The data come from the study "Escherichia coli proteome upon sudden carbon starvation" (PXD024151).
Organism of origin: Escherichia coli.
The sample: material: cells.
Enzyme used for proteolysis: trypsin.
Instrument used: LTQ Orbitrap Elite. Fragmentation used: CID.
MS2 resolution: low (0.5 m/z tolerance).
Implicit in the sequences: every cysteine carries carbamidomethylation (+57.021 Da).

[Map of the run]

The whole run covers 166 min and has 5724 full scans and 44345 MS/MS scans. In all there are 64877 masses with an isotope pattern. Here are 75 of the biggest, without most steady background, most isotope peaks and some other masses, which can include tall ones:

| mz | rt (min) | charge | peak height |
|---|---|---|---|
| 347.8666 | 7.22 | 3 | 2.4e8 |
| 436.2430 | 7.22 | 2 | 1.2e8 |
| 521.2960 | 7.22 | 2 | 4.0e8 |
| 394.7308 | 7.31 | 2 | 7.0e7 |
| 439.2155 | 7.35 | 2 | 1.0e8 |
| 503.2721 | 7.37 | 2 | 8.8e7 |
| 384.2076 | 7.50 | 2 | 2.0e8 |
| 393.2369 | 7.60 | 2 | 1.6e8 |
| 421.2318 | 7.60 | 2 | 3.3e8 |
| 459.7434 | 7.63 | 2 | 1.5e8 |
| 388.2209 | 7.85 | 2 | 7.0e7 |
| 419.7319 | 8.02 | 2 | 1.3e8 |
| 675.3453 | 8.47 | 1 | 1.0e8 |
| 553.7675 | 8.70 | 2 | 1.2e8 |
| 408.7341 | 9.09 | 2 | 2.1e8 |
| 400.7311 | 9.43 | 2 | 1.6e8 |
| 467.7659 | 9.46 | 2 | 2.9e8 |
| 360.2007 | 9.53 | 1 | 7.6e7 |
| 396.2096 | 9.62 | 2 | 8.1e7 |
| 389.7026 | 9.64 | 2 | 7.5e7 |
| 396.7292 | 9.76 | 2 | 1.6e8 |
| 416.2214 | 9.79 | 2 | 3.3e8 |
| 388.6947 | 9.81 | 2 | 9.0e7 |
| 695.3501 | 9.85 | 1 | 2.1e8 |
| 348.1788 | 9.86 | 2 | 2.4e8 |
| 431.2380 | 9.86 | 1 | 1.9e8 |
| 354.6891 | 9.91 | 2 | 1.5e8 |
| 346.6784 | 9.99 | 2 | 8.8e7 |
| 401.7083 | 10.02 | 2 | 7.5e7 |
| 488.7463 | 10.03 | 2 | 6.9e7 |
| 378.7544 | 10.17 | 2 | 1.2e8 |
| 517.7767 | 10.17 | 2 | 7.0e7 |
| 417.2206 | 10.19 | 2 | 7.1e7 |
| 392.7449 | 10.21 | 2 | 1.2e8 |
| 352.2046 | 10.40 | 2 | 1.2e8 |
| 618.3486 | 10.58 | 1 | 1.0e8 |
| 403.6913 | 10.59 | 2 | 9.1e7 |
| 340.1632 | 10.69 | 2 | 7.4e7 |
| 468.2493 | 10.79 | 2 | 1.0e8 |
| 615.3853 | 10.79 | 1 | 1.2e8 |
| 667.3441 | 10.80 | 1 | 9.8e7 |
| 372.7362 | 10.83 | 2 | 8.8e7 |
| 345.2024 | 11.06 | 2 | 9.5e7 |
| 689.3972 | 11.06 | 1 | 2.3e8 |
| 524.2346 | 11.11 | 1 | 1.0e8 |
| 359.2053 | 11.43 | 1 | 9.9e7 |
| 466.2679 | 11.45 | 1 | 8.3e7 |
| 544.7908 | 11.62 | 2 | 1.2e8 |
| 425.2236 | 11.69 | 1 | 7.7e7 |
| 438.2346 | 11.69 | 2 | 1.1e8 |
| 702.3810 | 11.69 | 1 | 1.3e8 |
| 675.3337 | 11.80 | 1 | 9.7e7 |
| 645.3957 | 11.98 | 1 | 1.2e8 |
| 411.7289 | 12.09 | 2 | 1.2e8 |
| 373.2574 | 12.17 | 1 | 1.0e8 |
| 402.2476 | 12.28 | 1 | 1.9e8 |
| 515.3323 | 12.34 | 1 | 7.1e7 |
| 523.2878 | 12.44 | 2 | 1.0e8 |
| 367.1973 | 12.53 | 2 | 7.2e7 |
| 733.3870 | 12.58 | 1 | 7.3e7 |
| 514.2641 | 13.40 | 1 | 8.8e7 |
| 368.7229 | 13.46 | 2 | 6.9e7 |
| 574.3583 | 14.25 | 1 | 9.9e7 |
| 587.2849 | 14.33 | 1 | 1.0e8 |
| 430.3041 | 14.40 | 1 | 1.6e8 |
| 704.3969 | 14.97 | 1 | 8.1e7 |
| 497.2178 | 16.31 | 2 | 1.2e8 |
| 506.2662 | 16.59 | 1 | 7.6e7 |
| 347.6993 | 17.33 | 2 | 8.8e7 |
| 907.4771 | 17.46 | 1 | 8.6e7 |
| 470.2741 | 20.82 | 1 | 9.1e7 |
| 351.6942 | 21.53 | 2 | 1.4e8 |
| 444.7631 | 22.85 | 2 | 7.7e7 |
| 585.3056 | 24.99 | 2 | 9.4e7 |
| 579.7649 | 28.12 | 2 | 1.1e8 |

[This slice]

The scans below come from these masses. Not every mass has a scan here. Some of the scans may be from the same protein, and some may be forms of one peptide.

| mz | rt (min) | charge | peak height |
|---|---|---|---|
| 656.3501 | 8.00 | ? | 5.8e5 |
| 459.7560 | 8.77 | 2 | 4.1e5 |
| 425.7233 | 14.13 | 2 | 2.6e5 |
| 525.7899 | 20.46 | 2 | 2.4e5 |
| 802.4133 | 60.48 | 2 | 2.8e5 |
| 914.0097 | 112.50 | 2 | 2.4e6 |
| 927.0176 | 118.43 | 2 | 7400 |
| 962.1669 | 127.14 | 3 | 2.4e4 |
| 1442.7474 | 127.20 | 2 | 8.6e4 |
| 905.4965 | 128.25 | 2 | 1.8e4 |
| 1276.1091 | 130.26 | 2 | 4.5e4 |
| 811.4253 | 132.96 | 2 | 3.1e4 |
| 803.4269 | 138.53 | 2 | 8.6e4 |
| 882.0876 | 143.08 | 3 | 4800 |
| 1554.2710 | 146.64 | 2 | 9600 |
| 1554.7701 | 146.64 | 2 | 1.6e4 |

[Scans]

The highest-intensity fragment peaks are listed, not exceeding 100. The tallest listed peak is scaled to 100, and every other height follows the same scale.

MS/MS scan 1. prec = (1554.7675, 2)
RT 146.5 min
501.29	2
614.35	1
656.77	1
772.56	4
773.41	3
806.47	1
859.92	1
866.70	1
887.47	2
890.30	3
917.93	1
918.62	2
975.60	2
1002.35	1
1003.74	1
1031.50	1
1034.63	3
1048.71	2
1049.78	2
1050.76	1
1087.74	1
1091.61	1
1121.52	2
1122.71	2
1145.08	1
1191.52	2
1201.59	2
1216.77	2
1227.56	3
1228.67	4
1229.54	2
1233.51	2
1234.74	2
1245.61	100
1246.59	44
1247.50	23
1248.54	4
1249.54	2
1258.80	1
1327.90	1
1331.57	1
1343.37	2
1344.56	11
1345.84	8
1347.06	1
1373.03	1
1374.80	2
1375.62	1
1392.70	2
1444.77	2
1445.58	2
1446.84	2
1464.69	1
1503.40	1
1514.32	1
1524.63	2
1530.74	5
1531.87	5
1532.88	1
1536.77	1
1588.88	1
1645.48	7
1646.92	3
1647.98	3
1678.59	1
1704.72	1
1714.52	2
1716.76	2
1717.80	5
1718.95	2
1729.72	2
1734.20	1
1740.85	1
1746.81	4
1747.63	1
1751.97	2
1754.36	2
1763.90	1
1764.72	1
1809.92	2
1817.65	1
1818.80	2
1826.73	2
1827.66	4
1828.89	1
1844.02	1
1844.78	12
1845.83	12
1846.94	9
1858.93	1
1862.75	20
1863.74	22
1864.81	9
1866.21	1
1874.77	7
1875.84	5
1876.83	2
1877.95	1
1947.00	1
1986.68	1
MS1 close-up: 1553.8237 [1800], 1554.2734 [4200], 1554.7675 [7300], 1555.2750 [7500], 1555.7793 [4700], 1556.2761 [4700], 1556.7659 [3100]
Candidates, best first:
1. YSELLLSELGQ[+0.9840]GTADWVPNFDGTLQEPK: 55%
2. YSELLLSELGQGTADWVPN[+0.9840]FDGTLQEPK: 20%
Same sequence; the site is what is uncertain.
Fragment matches for the first candidate: y7 at 772.56, y8 at 887.47, y9 at 1034.63, y11 at 1245.61, y12 at 1344.56, y13 at 1530.74, y15 at 1716.76, y17 at 1874.77, b9 at 1048.71, y11-18 at 1227.56, y11-17 at 1228.67, b16-18 at 1746.81, b9 13C at 1049.78, y11-17 13C at 1229.54, y11 13C at 1246.59, y13 13C at 1531.87, b16-18 13C at 1747.63, y17 13C at 1875.84

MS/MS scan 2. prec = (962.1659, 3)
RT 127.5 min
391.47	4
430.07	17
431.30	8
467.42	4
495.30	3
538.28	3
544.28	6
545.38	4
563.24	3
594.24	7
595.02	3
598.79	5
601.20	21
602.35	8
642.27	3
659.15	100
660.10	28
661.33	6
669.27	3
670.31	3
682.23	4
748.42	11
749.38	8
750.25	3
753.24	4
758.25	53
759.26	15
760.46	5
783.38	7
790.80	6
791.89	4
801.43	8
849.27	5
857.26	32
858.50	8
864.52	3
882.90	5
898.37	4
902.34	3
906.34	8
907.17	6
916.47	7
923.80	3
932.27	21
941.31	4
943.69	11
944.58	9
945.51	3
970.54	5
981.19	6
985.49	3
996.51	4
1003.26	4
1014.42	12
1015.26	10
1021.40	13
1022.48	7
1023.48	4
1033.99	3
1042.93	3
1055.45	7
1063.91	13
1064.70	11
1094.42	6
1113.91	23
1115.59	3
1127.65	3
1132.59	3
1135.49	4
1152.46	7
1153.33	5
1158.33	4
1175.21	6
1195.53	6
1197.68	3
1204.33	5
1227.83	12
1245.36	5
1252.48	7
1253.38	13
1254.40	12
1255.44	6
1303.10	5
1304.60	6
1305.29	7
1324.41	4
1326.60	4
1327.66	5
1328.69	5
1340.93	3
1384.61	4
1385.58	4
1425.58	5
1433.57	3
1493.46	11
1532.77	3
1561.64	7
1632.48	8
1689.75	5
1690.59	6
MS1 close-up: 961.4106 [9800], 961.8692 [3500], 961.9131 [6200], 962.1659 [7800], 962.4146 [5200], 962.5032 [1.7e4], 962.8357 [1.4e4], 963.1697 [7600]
Candidates, best first:
1. VTVETTGIDSEITSQAGPQLVVPAMNAR: 99%
Fragment matches: y6 at 659.15, y7 at 758.25, y8 at 857.26, y9 at 970.54, y11 at 1195.53, y12 at 1252.48, y18^2 at 941.31, y22^2 at 1127.65, b10 at 1003.26, b12 at 1245.36, b14 at 1433.57, b15 at 1561.64, b16 at 1632.48, b17 at 1689.75, b20^2 at 1014.42, b21^2 at 1063.91, b22^2 at 1113.91, y18-18^2 at 932.27, y6 13C at 660.10, y7 13C at 759.26, b17 13C at 1690.59

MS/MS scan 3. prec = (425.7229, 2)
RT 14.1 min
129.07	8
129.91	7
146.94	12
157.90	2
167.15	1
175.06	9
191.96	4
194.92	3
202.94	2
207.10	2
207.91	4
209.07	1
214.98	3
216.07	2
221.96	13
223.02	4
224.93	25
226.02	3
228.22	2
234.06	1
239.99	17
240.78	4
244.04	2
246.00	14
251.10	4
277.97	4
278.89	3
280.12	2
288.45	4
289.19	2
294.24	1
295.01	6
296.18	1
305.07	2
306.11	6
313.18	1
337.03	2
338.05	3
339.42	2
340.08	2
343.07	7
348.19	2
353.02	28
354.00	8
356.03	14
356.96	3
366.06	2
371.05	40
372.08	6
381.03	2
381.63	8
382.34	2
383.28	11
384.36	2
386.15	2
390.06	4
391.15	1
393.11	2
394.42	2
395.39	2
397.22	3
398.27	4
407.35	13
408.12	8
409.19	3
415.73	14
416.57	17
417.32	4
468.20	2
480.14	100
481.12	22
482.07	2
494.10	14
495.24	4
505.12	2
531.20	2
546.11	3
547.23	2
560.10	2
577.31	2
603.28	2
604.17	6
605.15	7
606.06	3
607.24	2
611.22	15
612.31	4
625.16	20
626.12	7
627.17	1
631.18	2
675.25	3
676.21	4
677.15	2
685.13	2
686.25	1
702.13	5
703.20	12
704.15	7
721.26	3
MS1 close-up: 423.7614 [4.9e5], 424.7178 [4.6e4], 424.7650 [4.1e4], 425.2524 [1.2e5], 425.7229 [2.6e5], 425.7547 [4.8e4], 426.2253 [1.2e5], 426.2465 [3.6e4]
Candidates, best first:
1. [-17.0265]-QKMPHAR: 99%
Fragment matches: y1 at 175.06, y2 at 246.00, y3 at 383.28, y4 at 480.14, y5 at 611.22, b2 at 239.99, b3 at 371.05, b4 at 468.20, b5 at 605.15, b6 at 676.21, b2-18 at 221.96, b3-18 at 353.02, a3 at 343.07, precursor-18^2 at 416.57, b3 13C at 372.08, y3 13C at 384.36, y4 13C at 481.12, b5 13C at 606.06, y5 13C at 612.31, b6 13C at 677.15

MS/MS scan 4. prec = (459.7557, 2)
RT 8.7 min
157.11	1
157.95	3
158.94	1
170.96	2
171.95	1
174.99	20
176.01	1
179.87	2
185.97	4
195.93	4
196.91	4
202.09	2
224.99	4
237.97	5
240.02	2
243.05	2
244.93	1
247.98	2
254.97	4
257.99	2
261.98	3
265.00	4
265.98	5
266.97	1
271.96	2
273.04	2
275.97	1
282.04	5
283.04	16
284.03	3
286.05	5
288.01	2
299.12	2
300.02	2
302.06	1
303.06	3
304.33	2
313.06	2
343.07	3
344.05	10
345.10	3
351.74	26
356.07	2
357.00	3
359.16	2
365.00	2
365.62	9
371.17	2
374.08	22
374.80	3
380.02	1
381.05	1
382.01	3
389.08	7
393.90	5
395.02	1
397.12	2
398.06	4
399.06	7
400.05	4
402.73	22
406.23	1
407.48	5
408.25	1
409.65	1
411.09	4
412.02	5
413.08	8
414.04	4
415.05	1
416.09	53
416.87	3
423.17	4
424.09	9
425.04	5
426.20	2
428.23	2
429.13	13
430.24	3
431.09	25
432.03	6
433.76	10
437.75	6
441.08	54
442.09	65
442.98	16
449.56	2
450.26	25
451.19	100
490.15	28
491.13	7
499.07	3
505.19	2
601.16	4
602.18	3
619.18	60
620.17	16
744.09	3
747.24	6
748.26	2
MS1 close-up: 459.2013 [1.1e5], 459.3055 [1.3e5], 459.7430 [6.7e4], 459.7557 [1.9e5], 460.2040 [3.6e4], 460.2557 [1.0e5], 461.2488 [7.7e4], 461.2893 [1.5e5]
Candidates, best first:
1. NGKETTLR: 99%
Fragment matches: y1 at 174.99, y2 at 288.01, y3 at 389.08, y4 at 490.15, y5 at 619.18, y6 at 747.24, y6^2 at 374.08, y7^2 at 402.73, b3 at 300.02, b4 at 429.13, y1-17 at 157.95, y5-18 at 601.16, b3-18 at 282.04, b3-17 at 283.04, b4-18 at 411.09, b4-17 at 412.02, a3 at 271.96, b4 13C at 430.24, y4 13C at 491.13, y5 13C at 620.17, y6 13C at 748.26

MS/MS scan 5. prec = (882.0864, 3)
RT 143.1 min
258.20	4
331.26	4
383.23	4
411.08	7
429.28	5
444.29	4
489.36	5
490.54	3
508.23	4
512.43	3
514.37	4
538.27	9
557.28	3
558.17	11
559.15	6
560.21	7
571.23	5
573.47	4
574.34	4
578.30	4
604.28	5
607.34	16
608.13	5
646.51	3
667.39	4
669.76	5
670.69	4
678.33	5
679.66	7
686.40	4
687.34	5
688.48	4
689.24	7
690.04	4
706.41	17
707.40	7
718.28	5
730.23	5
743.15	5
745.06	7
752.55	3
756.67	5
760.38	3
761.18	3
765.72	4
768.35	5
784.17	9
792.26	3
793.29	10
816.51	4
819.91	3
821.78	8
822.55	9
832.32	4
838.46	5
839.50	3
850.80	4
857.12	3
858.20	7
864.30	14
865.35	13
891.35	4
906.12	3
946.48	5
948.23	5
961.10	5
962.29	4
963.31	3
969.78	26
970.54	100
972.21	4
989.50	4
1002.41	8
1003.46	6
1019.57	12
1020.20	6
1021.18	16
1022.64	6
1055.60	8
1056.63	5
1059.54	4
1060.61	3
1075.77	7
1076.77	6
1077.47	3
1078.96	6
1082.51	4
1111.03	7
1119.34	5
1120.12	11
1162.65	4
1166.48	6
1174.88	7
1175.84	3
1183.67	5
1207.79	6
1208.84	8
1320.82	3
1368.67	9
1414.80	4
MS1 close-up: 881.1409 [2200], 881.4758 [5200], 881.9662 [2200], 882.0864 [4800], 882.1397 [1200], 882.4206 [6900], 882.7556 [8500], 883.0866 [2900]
Candidates, best first:
1. FMQEAVPEGTGAMAAIIGLDDASIAK, carrying a calcium ion in place of two protons (+37.947 Da) at an undetermined site: 40%
Fragment matches: y3 at 331.26, y5 at 489.36, y6 at 604.28, y10 at 1002.41, y20^2 at 969.78, y21^2 at 1019.57, y24^2 at 1183.67, b5 at 607.34, b6 at 706.41, b16^2 at 821.78, b20^2 at 1021.18, b6 13C at 707.40, y10 13C at 1003.46

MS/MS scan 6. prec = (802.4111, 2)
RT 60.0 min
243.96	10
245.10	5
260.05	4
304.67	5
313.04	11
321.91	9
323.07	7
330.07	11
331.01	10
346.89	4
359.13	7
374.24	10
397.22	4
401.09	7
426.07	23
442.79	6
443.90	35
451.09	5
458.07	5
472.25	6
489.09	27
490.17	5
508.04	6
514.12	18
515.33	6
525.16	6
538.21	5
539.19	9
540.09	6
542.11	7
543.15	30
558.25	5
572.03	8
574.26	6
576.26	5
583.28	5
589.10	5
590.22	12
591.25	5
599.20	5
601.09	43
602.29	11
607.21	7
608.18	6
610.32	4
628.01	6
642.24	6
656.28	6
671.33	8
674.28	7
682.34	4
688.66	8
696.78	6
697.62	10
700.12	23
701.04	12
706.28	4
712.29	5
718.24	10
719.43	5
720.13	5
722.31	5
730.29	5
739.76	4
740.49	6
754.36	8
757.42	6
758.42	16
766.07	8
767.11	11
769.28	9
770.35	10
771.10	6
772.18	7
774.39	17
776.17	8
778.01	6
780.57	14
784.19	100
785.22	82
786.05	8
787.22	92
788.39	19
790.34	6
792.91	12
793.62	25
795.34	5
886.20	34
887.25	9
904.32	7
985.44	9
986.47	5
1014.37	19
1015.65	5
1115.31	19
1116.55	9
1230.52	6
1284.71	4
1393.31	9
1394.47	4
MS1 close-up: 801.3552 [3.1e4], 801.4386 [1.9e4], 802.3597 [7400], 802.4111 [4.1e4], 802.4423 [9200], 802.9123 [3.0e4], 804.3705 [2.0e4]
Candidates, best first:
1. PLYDTQVSVSHTTR: 99%
Fragment matches: y4 at 514.12, y5 at 601.09, y7 at 787.22, y8 at 886.20, y8^2 at 443.90, y9 at 1014.37, y10 at 1115.31, y11 at 1230.52, b4 at 489.09, b5 at 590.22, b6 at 718.24, b8 at 904.32, y3-18 at 359.13, y7-18 at 769.28, b5-18 at 572.03, b6-18 or y6 at 700.12, b4 13C at 490.17, b5 13C at 591.25, b6 13C at 719.43, y7 13C at 788.39

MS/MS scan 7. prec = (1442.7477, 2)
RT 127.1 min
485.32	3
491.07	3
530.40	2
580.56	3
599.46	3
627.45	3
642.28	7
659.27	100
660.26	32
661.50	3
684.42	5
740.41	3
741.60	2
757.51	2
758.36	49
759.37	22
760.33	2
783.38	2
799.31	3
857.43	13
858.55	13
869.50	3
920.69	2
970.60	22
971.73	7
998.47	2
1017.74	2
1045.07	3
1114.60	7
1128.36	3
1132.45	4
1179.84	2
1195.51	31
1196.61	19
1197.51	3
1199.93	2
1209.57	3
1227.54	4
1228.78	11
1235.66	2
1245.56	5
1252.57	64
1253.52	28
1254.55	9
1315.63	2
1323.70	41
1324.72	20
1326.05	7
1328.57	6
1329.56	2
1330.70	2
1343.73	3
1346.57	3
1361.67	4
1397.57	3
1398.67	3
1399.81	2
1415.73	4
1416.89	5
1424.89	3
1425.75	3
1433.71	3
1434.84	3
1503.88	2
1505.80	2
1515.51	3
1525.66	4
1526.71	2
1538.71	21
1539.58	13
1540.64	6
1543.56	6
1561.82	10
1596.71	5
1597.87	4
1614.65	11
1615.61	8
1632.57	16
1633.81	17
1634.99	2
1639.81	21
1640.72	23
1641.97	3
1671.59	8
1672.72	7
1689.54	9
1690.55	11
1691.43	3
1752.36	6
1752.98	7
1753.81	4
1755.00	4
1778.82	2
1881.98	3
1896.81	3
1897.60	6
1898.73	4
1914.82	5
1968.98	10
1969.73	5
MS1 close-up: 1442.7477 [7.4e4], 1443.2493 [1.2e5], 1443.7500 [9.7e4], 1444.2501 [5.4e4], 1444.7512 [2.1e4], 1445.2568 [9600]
Same neutral mass as scan 2, in a different charge state and at about the same time. The peaks in common include that scan's b16, b17, y6, y7, y8, y9, y11 and y12.
Candidates, best first:
1. VTVETTGIDSEITSQAGPQLVVPAMNAR: 99%
Fragment matches: y4 at 491.07, y6 at 659.27, y7 at 758.36, y8 at 857.43, y9 at 970.60, y11 at 1195.51, y12 at 1252.57, y13 at 1323.70, y15 at 1538.71, y16 at 1639.81, y17 at 1752.98, y18 at 1881.98, y19 at 1968.98, y24^2 at 1228.78, b5 at 530.40, b11 at 1132.45, b12 at 1245.56, b13 at 1346.57, b15 at 1561.82, b16 at 1632.57, b17 at 1689.54, b19 at 1914.82, y6-17 at 642.28, y7-18 at 740.41, y12-17 at 1235.66, b8-18 at 783.38, b11-18 at 1114.60, b12-18 at 1227.54, b13-18 at 1328.57, b14-18 at 1415.73, b15-18 at 1543.56, b16-18 at 1614.65, b19-18 at 1896.81, y6 13C at 660.26, y7 13C at 759.37, y9 13C at 971.73, y11 13C at 1196.61, y12 13C at 1253.52, y13 13C at 1324.72, b13-18 13C at 1329.56, y15 13C at 1539.58, y16 13C at 1640.72, b17 13C at 1690.55, y17 13C at 1753.81

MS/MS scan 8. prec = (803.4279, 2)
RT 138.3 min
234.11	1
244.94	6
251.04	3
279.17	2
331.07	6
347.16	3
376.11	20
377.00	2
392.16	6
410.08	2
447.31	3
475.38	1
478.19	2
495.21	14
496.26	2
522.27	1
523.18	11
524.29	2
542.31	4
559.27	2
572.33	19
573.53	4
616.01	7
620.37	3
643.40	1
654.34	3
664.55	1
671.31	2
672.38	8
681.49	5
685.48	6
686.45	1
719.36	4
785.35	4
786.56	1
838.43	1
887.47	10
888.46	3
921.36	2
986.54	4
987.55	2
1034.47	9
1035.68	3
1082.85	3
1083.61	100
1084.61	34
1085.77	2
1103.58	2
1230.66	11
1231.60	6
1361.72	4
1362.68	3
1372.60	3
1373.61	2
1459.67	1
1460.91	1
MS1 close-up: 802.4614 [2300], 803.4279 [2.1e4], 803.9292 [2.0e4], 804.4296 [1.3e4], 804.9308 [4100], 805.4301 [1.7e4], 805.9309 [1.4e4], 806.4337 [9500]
Candidates, best first:
1. MLMFPVSDLPQLSK: 99%
Fragment matches: y2 at 234.11, y3 at 347.16, y5 at 572.33, y6 at 685.48, y8 at 887.47, y9 at 986.54, y10 at 1083.61, y10^2 at 542.31, y11 at 1230.66, y11^2 at 616.01, y12 at 1361.72, y12^2 at 681.49, b3 at 376.11, b4 at 523.18, b5 at 620.37, b6 at 719.36, b9 at 1034.47, b12 at 1372.60, y12-18^2 at 672.38, a4 at 495.21, b3 13C at 377.00, b4 13C at 524.29, y5 13C at 573.53, y6 13C at 686.45, y8 13C at 888.46, y9 13C at 987.55, y10 13C at 1084.61, y12 13C at 1362.68, b12 13C at 1373.61

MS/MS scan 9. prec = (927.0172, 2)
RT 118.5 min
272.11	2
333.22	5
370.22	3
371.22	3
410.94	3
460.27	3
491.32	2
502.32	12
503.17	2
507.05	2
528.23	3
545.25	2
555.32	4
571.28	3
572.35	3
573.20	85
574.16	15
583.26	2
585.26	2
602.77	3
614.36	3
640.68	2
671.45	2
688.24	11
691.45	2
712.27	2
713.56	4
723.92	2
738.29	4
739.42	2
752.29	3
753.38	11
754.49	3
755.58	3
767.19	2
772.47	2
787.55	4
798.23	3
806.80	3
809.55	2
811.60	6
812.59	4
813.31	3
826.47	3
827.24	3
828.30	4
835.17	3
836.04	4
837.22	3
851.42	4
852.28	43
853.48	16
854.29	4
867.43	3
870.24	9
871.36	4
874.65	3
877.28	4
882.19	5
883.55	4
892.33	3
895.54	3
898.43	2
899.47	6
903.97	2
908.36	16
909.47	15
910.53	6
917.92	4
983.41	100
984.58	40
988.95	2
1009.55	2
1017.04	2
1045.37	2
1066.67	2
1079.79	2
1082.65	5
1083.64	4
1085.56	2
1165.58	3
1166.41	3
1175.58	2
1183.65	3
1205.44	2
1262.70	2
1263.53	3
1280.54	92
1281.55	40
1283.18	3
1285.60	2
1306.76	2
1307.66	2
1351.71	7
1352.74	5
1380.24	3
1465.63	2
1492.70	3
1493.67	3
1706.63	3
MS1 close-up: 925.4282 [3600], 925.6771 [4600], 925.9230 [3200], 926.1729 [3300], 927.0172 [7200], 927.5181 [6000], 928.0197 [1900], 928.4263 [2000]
Candidates, best first:
1. [+26.0157]-ITFNAPTVPVVNNVDVK: 85%
Fragment matches: y4 at 460.27, y6 at 688.24, y9 at 983.41, y10 at 1082.65, y11 at 1183.65, y12 at 1280.54, y13 at 1351.71, y14 at 1465.63, b4 at 502.32, b5 at 573.20, b8 at 870.24, b10 at 1066.67, b14 at 1492.70, b3-18 at 370.22, b5-18 at 555.32, b7-18 at 753.38, b8-18 at 852.28, a5 at 545.25, b4 13C at 503.17, b7-18 13C at 754.49, b8-18 13C at 853.48, b8 13C at 871.36, y9 13C at 984.58, y10 13C at 1083.64, y12 13C at 1281.55, y13 13C at 1352.74

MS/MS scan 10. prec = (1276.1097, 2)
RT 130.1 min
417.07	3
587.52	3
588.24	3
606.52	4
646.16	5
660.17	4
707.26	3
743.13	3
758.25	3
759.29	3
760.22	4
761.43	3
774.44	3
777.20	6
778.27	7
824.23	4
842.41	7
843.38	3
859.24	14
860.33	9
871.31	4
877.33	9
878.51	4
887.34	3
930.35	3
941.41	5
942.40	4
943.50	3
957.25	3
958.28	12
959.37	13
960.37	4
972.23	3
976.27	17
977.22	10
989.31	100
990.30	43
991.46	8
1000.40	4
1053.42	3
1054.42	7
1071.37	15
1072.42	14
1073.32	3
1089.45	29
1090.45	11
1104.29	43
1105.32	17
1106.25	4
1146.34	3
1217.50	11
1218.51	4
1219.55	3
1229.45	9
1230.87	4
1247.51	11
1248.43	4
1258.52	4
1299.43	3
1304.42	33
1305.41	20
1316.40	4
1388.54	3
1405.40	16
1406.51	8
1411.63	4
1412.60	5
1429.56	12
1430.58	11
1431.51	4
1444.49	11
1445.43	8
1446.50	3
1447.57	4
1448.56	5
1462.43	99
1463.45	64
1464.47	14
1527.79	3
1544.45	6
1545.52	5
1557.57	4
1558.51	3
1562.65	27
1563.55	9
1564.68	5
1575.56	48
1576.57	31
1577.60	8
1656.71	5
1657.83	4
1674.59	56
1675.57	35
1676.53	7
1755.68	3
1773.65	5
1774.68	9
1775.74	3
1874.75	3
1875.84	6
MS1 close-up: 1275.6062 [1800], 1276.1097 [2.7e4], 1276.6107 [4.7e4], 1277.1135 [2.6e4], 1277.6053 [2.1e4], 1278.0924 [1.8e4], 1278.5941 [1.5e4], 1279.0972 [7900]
Candidates, best first:
1. AFASDNATVVIGTSLDPDMNDELR: 99%
Fragment matches: y3 at 417.07, y5 at 646.16, y6 at 777.20, y8 at 989.31, y9 at 1104.29, y10 at 1217.50, y11 at 1304.42, y12 at 1405.40, y13 at 1462.43, y14 at 1575.56, y15 at 1674.59, y16 at 1773.65, y16^2 at 887.34, y17 at 1874.75, b8 at 778.27, b9 at 877.33, b10 at 976.27, b11 at 1089.45, b12 at 1146.34, b13 at 1247.51, b15 at 1447.57, b16 at 1562.65, b18 at 1774.68, y8-17 at 972.23, y12-17 at 1388.54, y13-18 at 1444.49, y14-18 at 1557.57, y15-18 at 1656.71, y16-18 at 1755.68, b7-17 at 660.17, b9-18 at 859.24, b10-18 at 958.28, b10-17 at 959.37, b11-18 at 1071.37, b13-18 at 1229.45, b14-18 at 1316.40, b15-18 at 1429.56, b9-18 13C at 860.33, b9 13C at 878.51, b10-17 13C at 960.37, b10 13C at 977.22, y8 13C at 990.30, b11 13C at 1090.45, y9 13C at 1105.32, y10 13C at 1218.51, b13 13C at 1248.43, y11 13C at 1305.41, y12 13C at 1406.51, y13 13C at 1463.45, b16 13C at 1563.55, y14 13C at 1576.57, y15-18 13C at 1657.83, y15 13C at 1675.57, b18 13C at 1775.74

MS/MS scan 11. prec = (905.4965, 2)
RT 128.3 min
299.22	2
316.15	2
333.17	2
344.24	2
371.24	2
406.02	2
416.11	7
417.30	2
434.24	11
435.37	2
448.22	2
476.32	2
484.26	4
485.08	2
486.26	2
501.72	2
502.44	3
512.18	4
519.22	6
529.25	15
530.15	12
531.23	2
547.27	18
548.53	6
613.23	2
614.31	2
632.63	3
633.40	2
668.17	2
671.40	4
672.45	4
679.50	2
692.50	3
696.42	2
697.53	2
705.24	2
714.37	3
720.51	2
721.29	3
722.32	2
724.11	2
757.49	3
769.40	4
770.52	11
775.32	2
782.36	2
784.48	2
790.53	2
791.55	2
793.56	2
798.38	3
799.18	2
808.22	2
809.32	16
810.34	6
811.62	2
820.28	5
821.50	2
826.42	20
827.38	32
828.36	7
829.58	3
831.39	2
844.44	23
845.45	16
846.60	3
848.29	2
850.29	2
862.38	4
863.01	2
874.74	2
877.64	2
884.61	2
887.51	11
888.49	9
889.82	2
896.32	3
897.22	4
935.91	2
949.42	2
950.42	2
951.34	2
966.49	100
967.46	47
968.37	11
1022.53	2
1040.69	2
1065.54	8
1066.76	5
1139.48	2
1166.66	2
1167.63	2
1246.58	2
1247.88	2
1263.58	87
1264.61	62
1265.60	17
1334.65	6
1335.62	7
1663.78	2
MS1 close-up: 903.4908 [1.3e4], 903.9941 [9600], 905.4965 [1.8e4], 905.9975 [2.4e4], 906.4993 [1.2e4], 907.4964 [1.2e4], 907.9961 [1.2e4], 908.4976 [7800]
Candidates, best first:
1. ITFNAPTVPVVN[-17.0265]NVDVK: 35%
2. ITFNAPTVPVVNN[-17.0265]VDVK: 35%
Same sequence; the site is what is uncertain.
Fragment matches for the first candidate: y6 at 671.40, y7 at 770.52, y9 at 966.49, y10 at 1065.54, y11 at 1166.66, y12 at 1263.58, y13 at 1334.65, y15^2 at 798.38, b4 at 476.32, b5 at 547.27, b8 at 844.44, b10 at 1040.69, y12-17 at 1246.58, b5-18 at 529.25, b8-18 at 826.42, b8-17 at 827.38, b10-18 at 1022.53, a5 at 519.22, b8-17 13C at 828.36, y9 13C at 967.46, y12 13C at 1264.61

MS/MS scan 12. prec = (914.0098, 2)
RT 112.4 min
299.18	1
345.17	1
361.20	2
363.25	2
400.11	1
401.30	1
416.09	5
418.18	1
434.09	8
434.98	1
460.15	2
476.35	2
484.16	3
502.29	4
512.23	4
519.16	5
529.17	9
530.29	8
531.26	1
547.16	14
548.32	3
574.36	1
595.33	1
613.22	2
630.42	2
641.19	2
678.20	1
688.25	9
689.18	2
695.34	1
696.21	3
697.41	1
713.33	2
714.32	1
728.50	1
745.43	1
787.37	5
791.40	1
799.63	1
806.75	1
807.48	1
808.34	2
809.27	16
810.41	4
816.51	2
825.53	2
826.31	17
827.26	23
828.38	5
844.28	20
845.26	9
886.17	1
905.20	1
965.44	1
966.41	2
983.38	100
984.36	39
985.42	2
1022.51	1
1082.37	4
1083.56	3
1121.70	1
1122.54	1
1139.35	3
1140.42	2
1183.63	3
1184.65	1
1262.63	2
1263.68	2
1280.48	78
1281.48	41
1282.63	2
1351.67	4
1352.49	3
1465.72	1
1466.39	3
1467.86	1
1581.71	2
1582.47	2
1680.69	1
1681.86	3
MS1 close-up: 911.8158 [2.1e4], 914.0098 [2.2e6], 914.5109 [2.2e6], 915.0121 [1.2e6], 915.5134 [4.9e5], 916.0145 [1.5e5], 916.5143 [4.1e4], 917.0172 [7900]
Relative to scan 9, the neutral mass is about 26.01 Da lighter. The peaks in common include scan 9's y6, y9, y10, y11, y12 and y13. Shifted by that mass: scan 9's b4 to 476.35, b5 to 547.16, b8 to 844.28.
Candidates, best first:
1. ITFNAPTVPVVNNVDVK: 99%
Fragment matches: y3 at 361.20, y6 at 688.25, y7 at 787.37, y9 at 983.38, y10 at 1082.37, y11 at 1183.63, y12 at 1280.48, y13 at 1351.67, b4 at 476.35, b5 at 547.16, b8 at 844.28, b11 at 1139.35, y12-17 at 1263.68, b5-18 at 529.17, b8-18 at 826.31, b8-17 at 827.26, a5 at 519.16, b5 13C at 548.32, y6 13C at 689.18, b8-17 13C at 828.38, b8 13C at 845.26, y9 13C at 984.36, y10 13C at 1083.56, b11 13C at 1140.42, y11 13C at 1184.65, y12 13C at 1281.48, y13 13C at 1352.49

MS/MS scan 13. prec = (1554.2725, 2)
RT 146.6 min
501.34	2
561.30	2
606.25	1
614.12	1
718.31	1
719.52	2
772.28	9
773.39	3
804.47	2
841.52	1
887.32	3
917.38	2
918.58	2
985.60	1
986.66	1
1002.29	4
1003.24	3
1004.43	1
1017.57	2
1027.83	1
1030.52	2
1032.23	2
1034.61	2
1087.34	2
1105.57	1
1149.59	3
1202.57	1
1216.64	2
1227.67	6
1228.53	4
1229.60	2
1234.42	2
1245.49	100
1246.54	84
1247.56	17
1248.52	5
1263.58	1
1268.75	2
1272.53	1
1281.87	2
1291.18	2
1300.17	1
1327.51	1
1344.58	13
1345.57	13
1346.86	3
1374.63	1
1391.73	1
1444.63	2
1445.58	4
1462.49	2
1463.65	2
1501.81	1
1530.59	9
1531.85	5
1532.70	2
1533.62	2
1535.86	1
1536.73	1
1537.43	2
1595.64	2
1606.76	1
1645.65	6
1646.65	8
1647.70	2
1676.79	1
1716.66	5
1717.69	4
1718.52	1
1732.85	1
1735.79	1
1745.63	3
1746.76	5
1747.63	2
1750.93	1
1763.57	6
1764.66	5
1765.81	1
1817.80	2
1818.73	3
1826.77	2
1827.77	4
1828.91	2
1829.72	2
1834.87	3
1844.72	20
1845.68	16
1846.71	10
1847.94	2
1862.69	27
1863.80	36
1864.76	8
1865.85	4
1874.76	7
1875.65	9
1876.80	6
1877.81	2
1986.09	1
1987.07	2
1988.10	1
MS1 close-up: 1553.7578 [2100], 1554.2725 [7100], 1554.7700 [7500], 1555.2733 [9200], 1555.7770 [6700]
Candidates, best first:
1. YSELLLSELGQGTADWVPNFDGTLQEPK: 99%
Fragment matches: y7 at 772.28, y8 at 887.32, y11 at 1245.49, y12 at 1344.58, y13 at 1530.59, y14 at 1645.65, y15 at 1716.66, y17 at 1874.76, b14 at 1462.49, b16 at 1763.57, b17 at 1862.69, b8-18 at 917.38, b14-17 at 1445.58, b16-18 at 1745.63, b16-17 at 1746.76, b17-18 at 1844.72, a17 at 1834.87, y7 13C at 773.39, y11 13C at 1246.54, y12 13C at 1345.57, b14 13C at 1463.65, y15 13C at 1717.69, b16-17 13C at 1747.63, b16 13C at 1764.66, b17-18 13C at 1845.68, b17 13C at 1863.80, y17 13C at 1875.65

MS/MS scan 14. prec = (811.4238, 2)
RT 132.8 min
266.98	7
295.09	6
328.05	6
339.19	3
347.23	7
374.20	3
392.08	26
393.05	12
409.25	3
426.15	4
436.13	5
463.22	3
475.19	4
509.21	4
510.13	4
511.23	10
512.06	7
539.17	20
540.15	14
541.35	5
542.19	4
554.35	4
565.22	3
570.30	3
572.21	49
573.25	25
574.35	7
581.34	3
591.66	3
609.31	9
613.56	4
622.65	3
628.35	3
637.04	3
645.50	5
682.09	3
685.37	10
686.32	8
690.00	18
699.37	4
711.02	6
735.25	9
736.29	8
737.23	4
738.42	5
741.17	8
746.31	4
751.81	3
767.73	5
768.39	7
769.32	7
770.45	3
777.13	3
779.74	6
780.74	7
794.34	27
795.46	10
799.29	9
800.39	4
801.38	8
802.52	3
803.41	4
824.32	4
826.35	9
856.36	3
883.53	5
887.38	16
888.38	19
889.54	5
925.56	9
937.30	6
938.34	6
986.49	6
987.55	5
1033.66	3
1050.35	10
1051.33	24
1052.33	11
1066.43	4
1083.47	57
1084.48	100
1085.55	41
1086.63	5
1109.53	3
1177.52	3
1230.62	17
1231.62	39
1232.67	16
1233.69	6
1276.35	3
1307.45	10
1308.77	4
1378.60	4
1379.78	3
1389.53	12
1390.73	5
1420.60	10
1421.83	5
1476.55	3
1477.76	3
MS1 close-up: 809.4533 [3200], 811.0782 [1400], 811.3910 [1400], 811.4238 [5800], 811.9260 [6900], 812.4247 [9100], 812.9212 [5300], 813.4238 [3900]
Compared with scan 8, the neutral mass is about 15.99 Da heavier. Recurring here: scan 8's y3, y5, y6, y8, y9, y10 and y11. Shifted by that mass: that scan's b3 to 392.08, b4 to 539.17, b6 to 735.25, b9 to 1050.35.
Candidates, best first:
1. M[+15.9949]LMFPVSDLPQLSK: 65%
2. MLM[+15.9949]FPVSDLPQLSK: 35%
Same sequence; the site is what is uncertain.
Fragment matches for the first candidate: y3 at 347.23, y4 at 475.19, y5 at 572.21, y6 at 685.37, y8 at 887.38, y9 at 986.49, y10 at 1083.47, y11 at 1230.62, b3 at 392.08, b4 at 539.17, b6 at 735.25, b8 at 937.30, b9 at 1050.35, b3-18 at 374.20, a4 at 511.23, a7 at 794.34, y5 13C at 573.25, y9 13C at 987.55

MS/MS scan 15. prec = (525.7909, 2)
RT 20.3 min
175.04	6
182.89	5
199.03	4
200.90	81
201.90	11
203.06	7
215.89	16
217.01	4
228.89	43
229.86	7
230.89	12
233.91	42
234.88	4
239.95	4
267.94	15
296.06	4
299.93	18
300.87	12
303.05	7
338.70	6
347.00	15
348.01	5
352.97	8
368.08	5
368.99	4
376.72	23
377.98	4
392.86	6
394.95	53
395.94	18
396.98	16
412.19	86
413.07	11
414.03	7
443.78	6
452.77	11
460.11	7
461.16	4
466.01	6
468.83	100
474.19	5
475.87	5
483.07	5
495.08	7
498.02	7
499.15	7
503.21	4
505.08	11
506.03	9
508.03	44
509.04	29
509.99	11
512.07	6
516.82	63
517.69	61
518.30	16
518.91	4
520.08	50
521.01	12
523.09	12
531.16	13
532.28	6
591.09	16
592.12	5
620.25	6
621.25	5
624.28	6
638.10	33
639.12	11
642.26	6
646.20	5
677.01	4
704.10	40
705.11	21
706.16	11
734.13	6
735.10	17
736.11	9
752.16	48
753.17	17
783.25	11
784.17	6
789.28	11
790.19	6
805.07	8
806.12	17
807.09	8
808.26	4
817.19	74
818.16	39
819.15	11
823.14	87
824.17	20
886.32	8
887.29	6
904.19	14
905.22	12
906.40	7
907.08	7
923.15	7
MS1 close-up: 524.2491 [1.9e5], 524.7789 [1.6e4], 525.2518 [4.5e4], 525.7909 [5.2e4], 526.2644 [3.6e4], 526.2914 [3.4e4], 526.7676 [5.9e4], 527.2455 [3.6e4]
Candidates, best first:
1. [-17.0265]-QRHDALISK: 99%
Fragment matches: y2 at 233.91, y3 at 347.00, y4 at 460.11, y5 at 531.16, y6 at 646.20, y7 at 783.25, b2 at 267.94, b4 at 520.08, b5 at 591.09, b6 at 704.10, b7 at 817.19, b8 at 904.19, y2-18 at 215.89, b8-18 at 886.32, a2 at 239.95, precursor-18^2 at 516.82, b4 13C at 521.01, b5 13C at 592.12, b6 13C at 705.11, y7 13C at 784.17, b7 13C at 818.16

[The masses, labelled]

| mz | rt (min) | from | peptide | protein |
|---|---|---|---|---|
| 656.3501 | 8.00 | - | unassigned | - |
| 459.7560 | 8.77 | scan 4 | NGKETTLR | glcB |
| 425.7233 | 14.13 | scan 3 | [-17.0265]-QKMPHAR | gmk |
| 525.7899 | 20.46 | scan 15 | [-17.0265]-QRHDALISK | gmk |
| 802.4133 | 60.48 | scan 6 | PLYDTQVSVSHTTR | gmk |
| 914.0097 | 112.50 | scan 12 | ITFNAPTVPVVNNVDVK | fabD |
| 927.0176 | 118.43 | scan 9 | [+26.0157]-ITFNAPTVPVVNNVDVK | fabD |
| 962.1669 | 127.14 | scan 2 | VTVETTGIDSEITSQAGPQLVVPAMNAR | glcB |
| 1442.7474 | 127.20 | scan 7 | VTVETTGIDSEITSQAGPQLVVPAMNAR | glcB |
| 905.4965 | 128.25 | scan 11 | ITFNAPTVPVVN[-17.0265]NVDVK (only a guess) | fabD, if the peptide is right |
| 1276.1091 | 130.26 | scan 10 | AFASDNATVVIGTSLDPDMNDELR | ftsZ |
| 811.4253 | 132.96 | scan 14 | M[+15.9949]LMFPVSDLPQLSK (site uncertain) | parC |
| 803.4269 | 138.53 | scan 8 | MLMFPVSDLPQLSK | parC |
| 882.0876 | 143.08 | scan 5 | FMQEAVPEGTGAMAAIIGLDDASIAK with a calcium ion in place of two protons (+37.947 Da) (unlocalised) (only a guess) | fabD, if the peptide is right |
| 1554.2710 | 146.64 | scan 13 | YSELLLSELGQGTADWVPNFDGTLQEPK | parC |
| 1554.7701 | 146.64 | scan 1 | YSELLLSELGQ[+0.9840]GTADWVPNFDGTLQEPK (uncertain) | parC, if the peptide is right |

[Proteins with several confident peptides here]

- Scans 2, 4 and 7: 2 peptides of Malate synthase G (glcB, P37330). These scans cover residues 98-125 and 204-211 of its 723 residues.
- Scans 3, 6 and 15: 3 peptides of Guanylate kinase (gmk, P60546). These scans cover residues 29-42, 113-119 and 195-203 of its 207 residues.
- Scans 8, 13 and 14: 2 peptides of DNA topoisomerase 4 subunit A (parC, P0AFI3). These scans cover residues 128-155 and 652-665 of its 752 residues. Scan 1 may belong here too.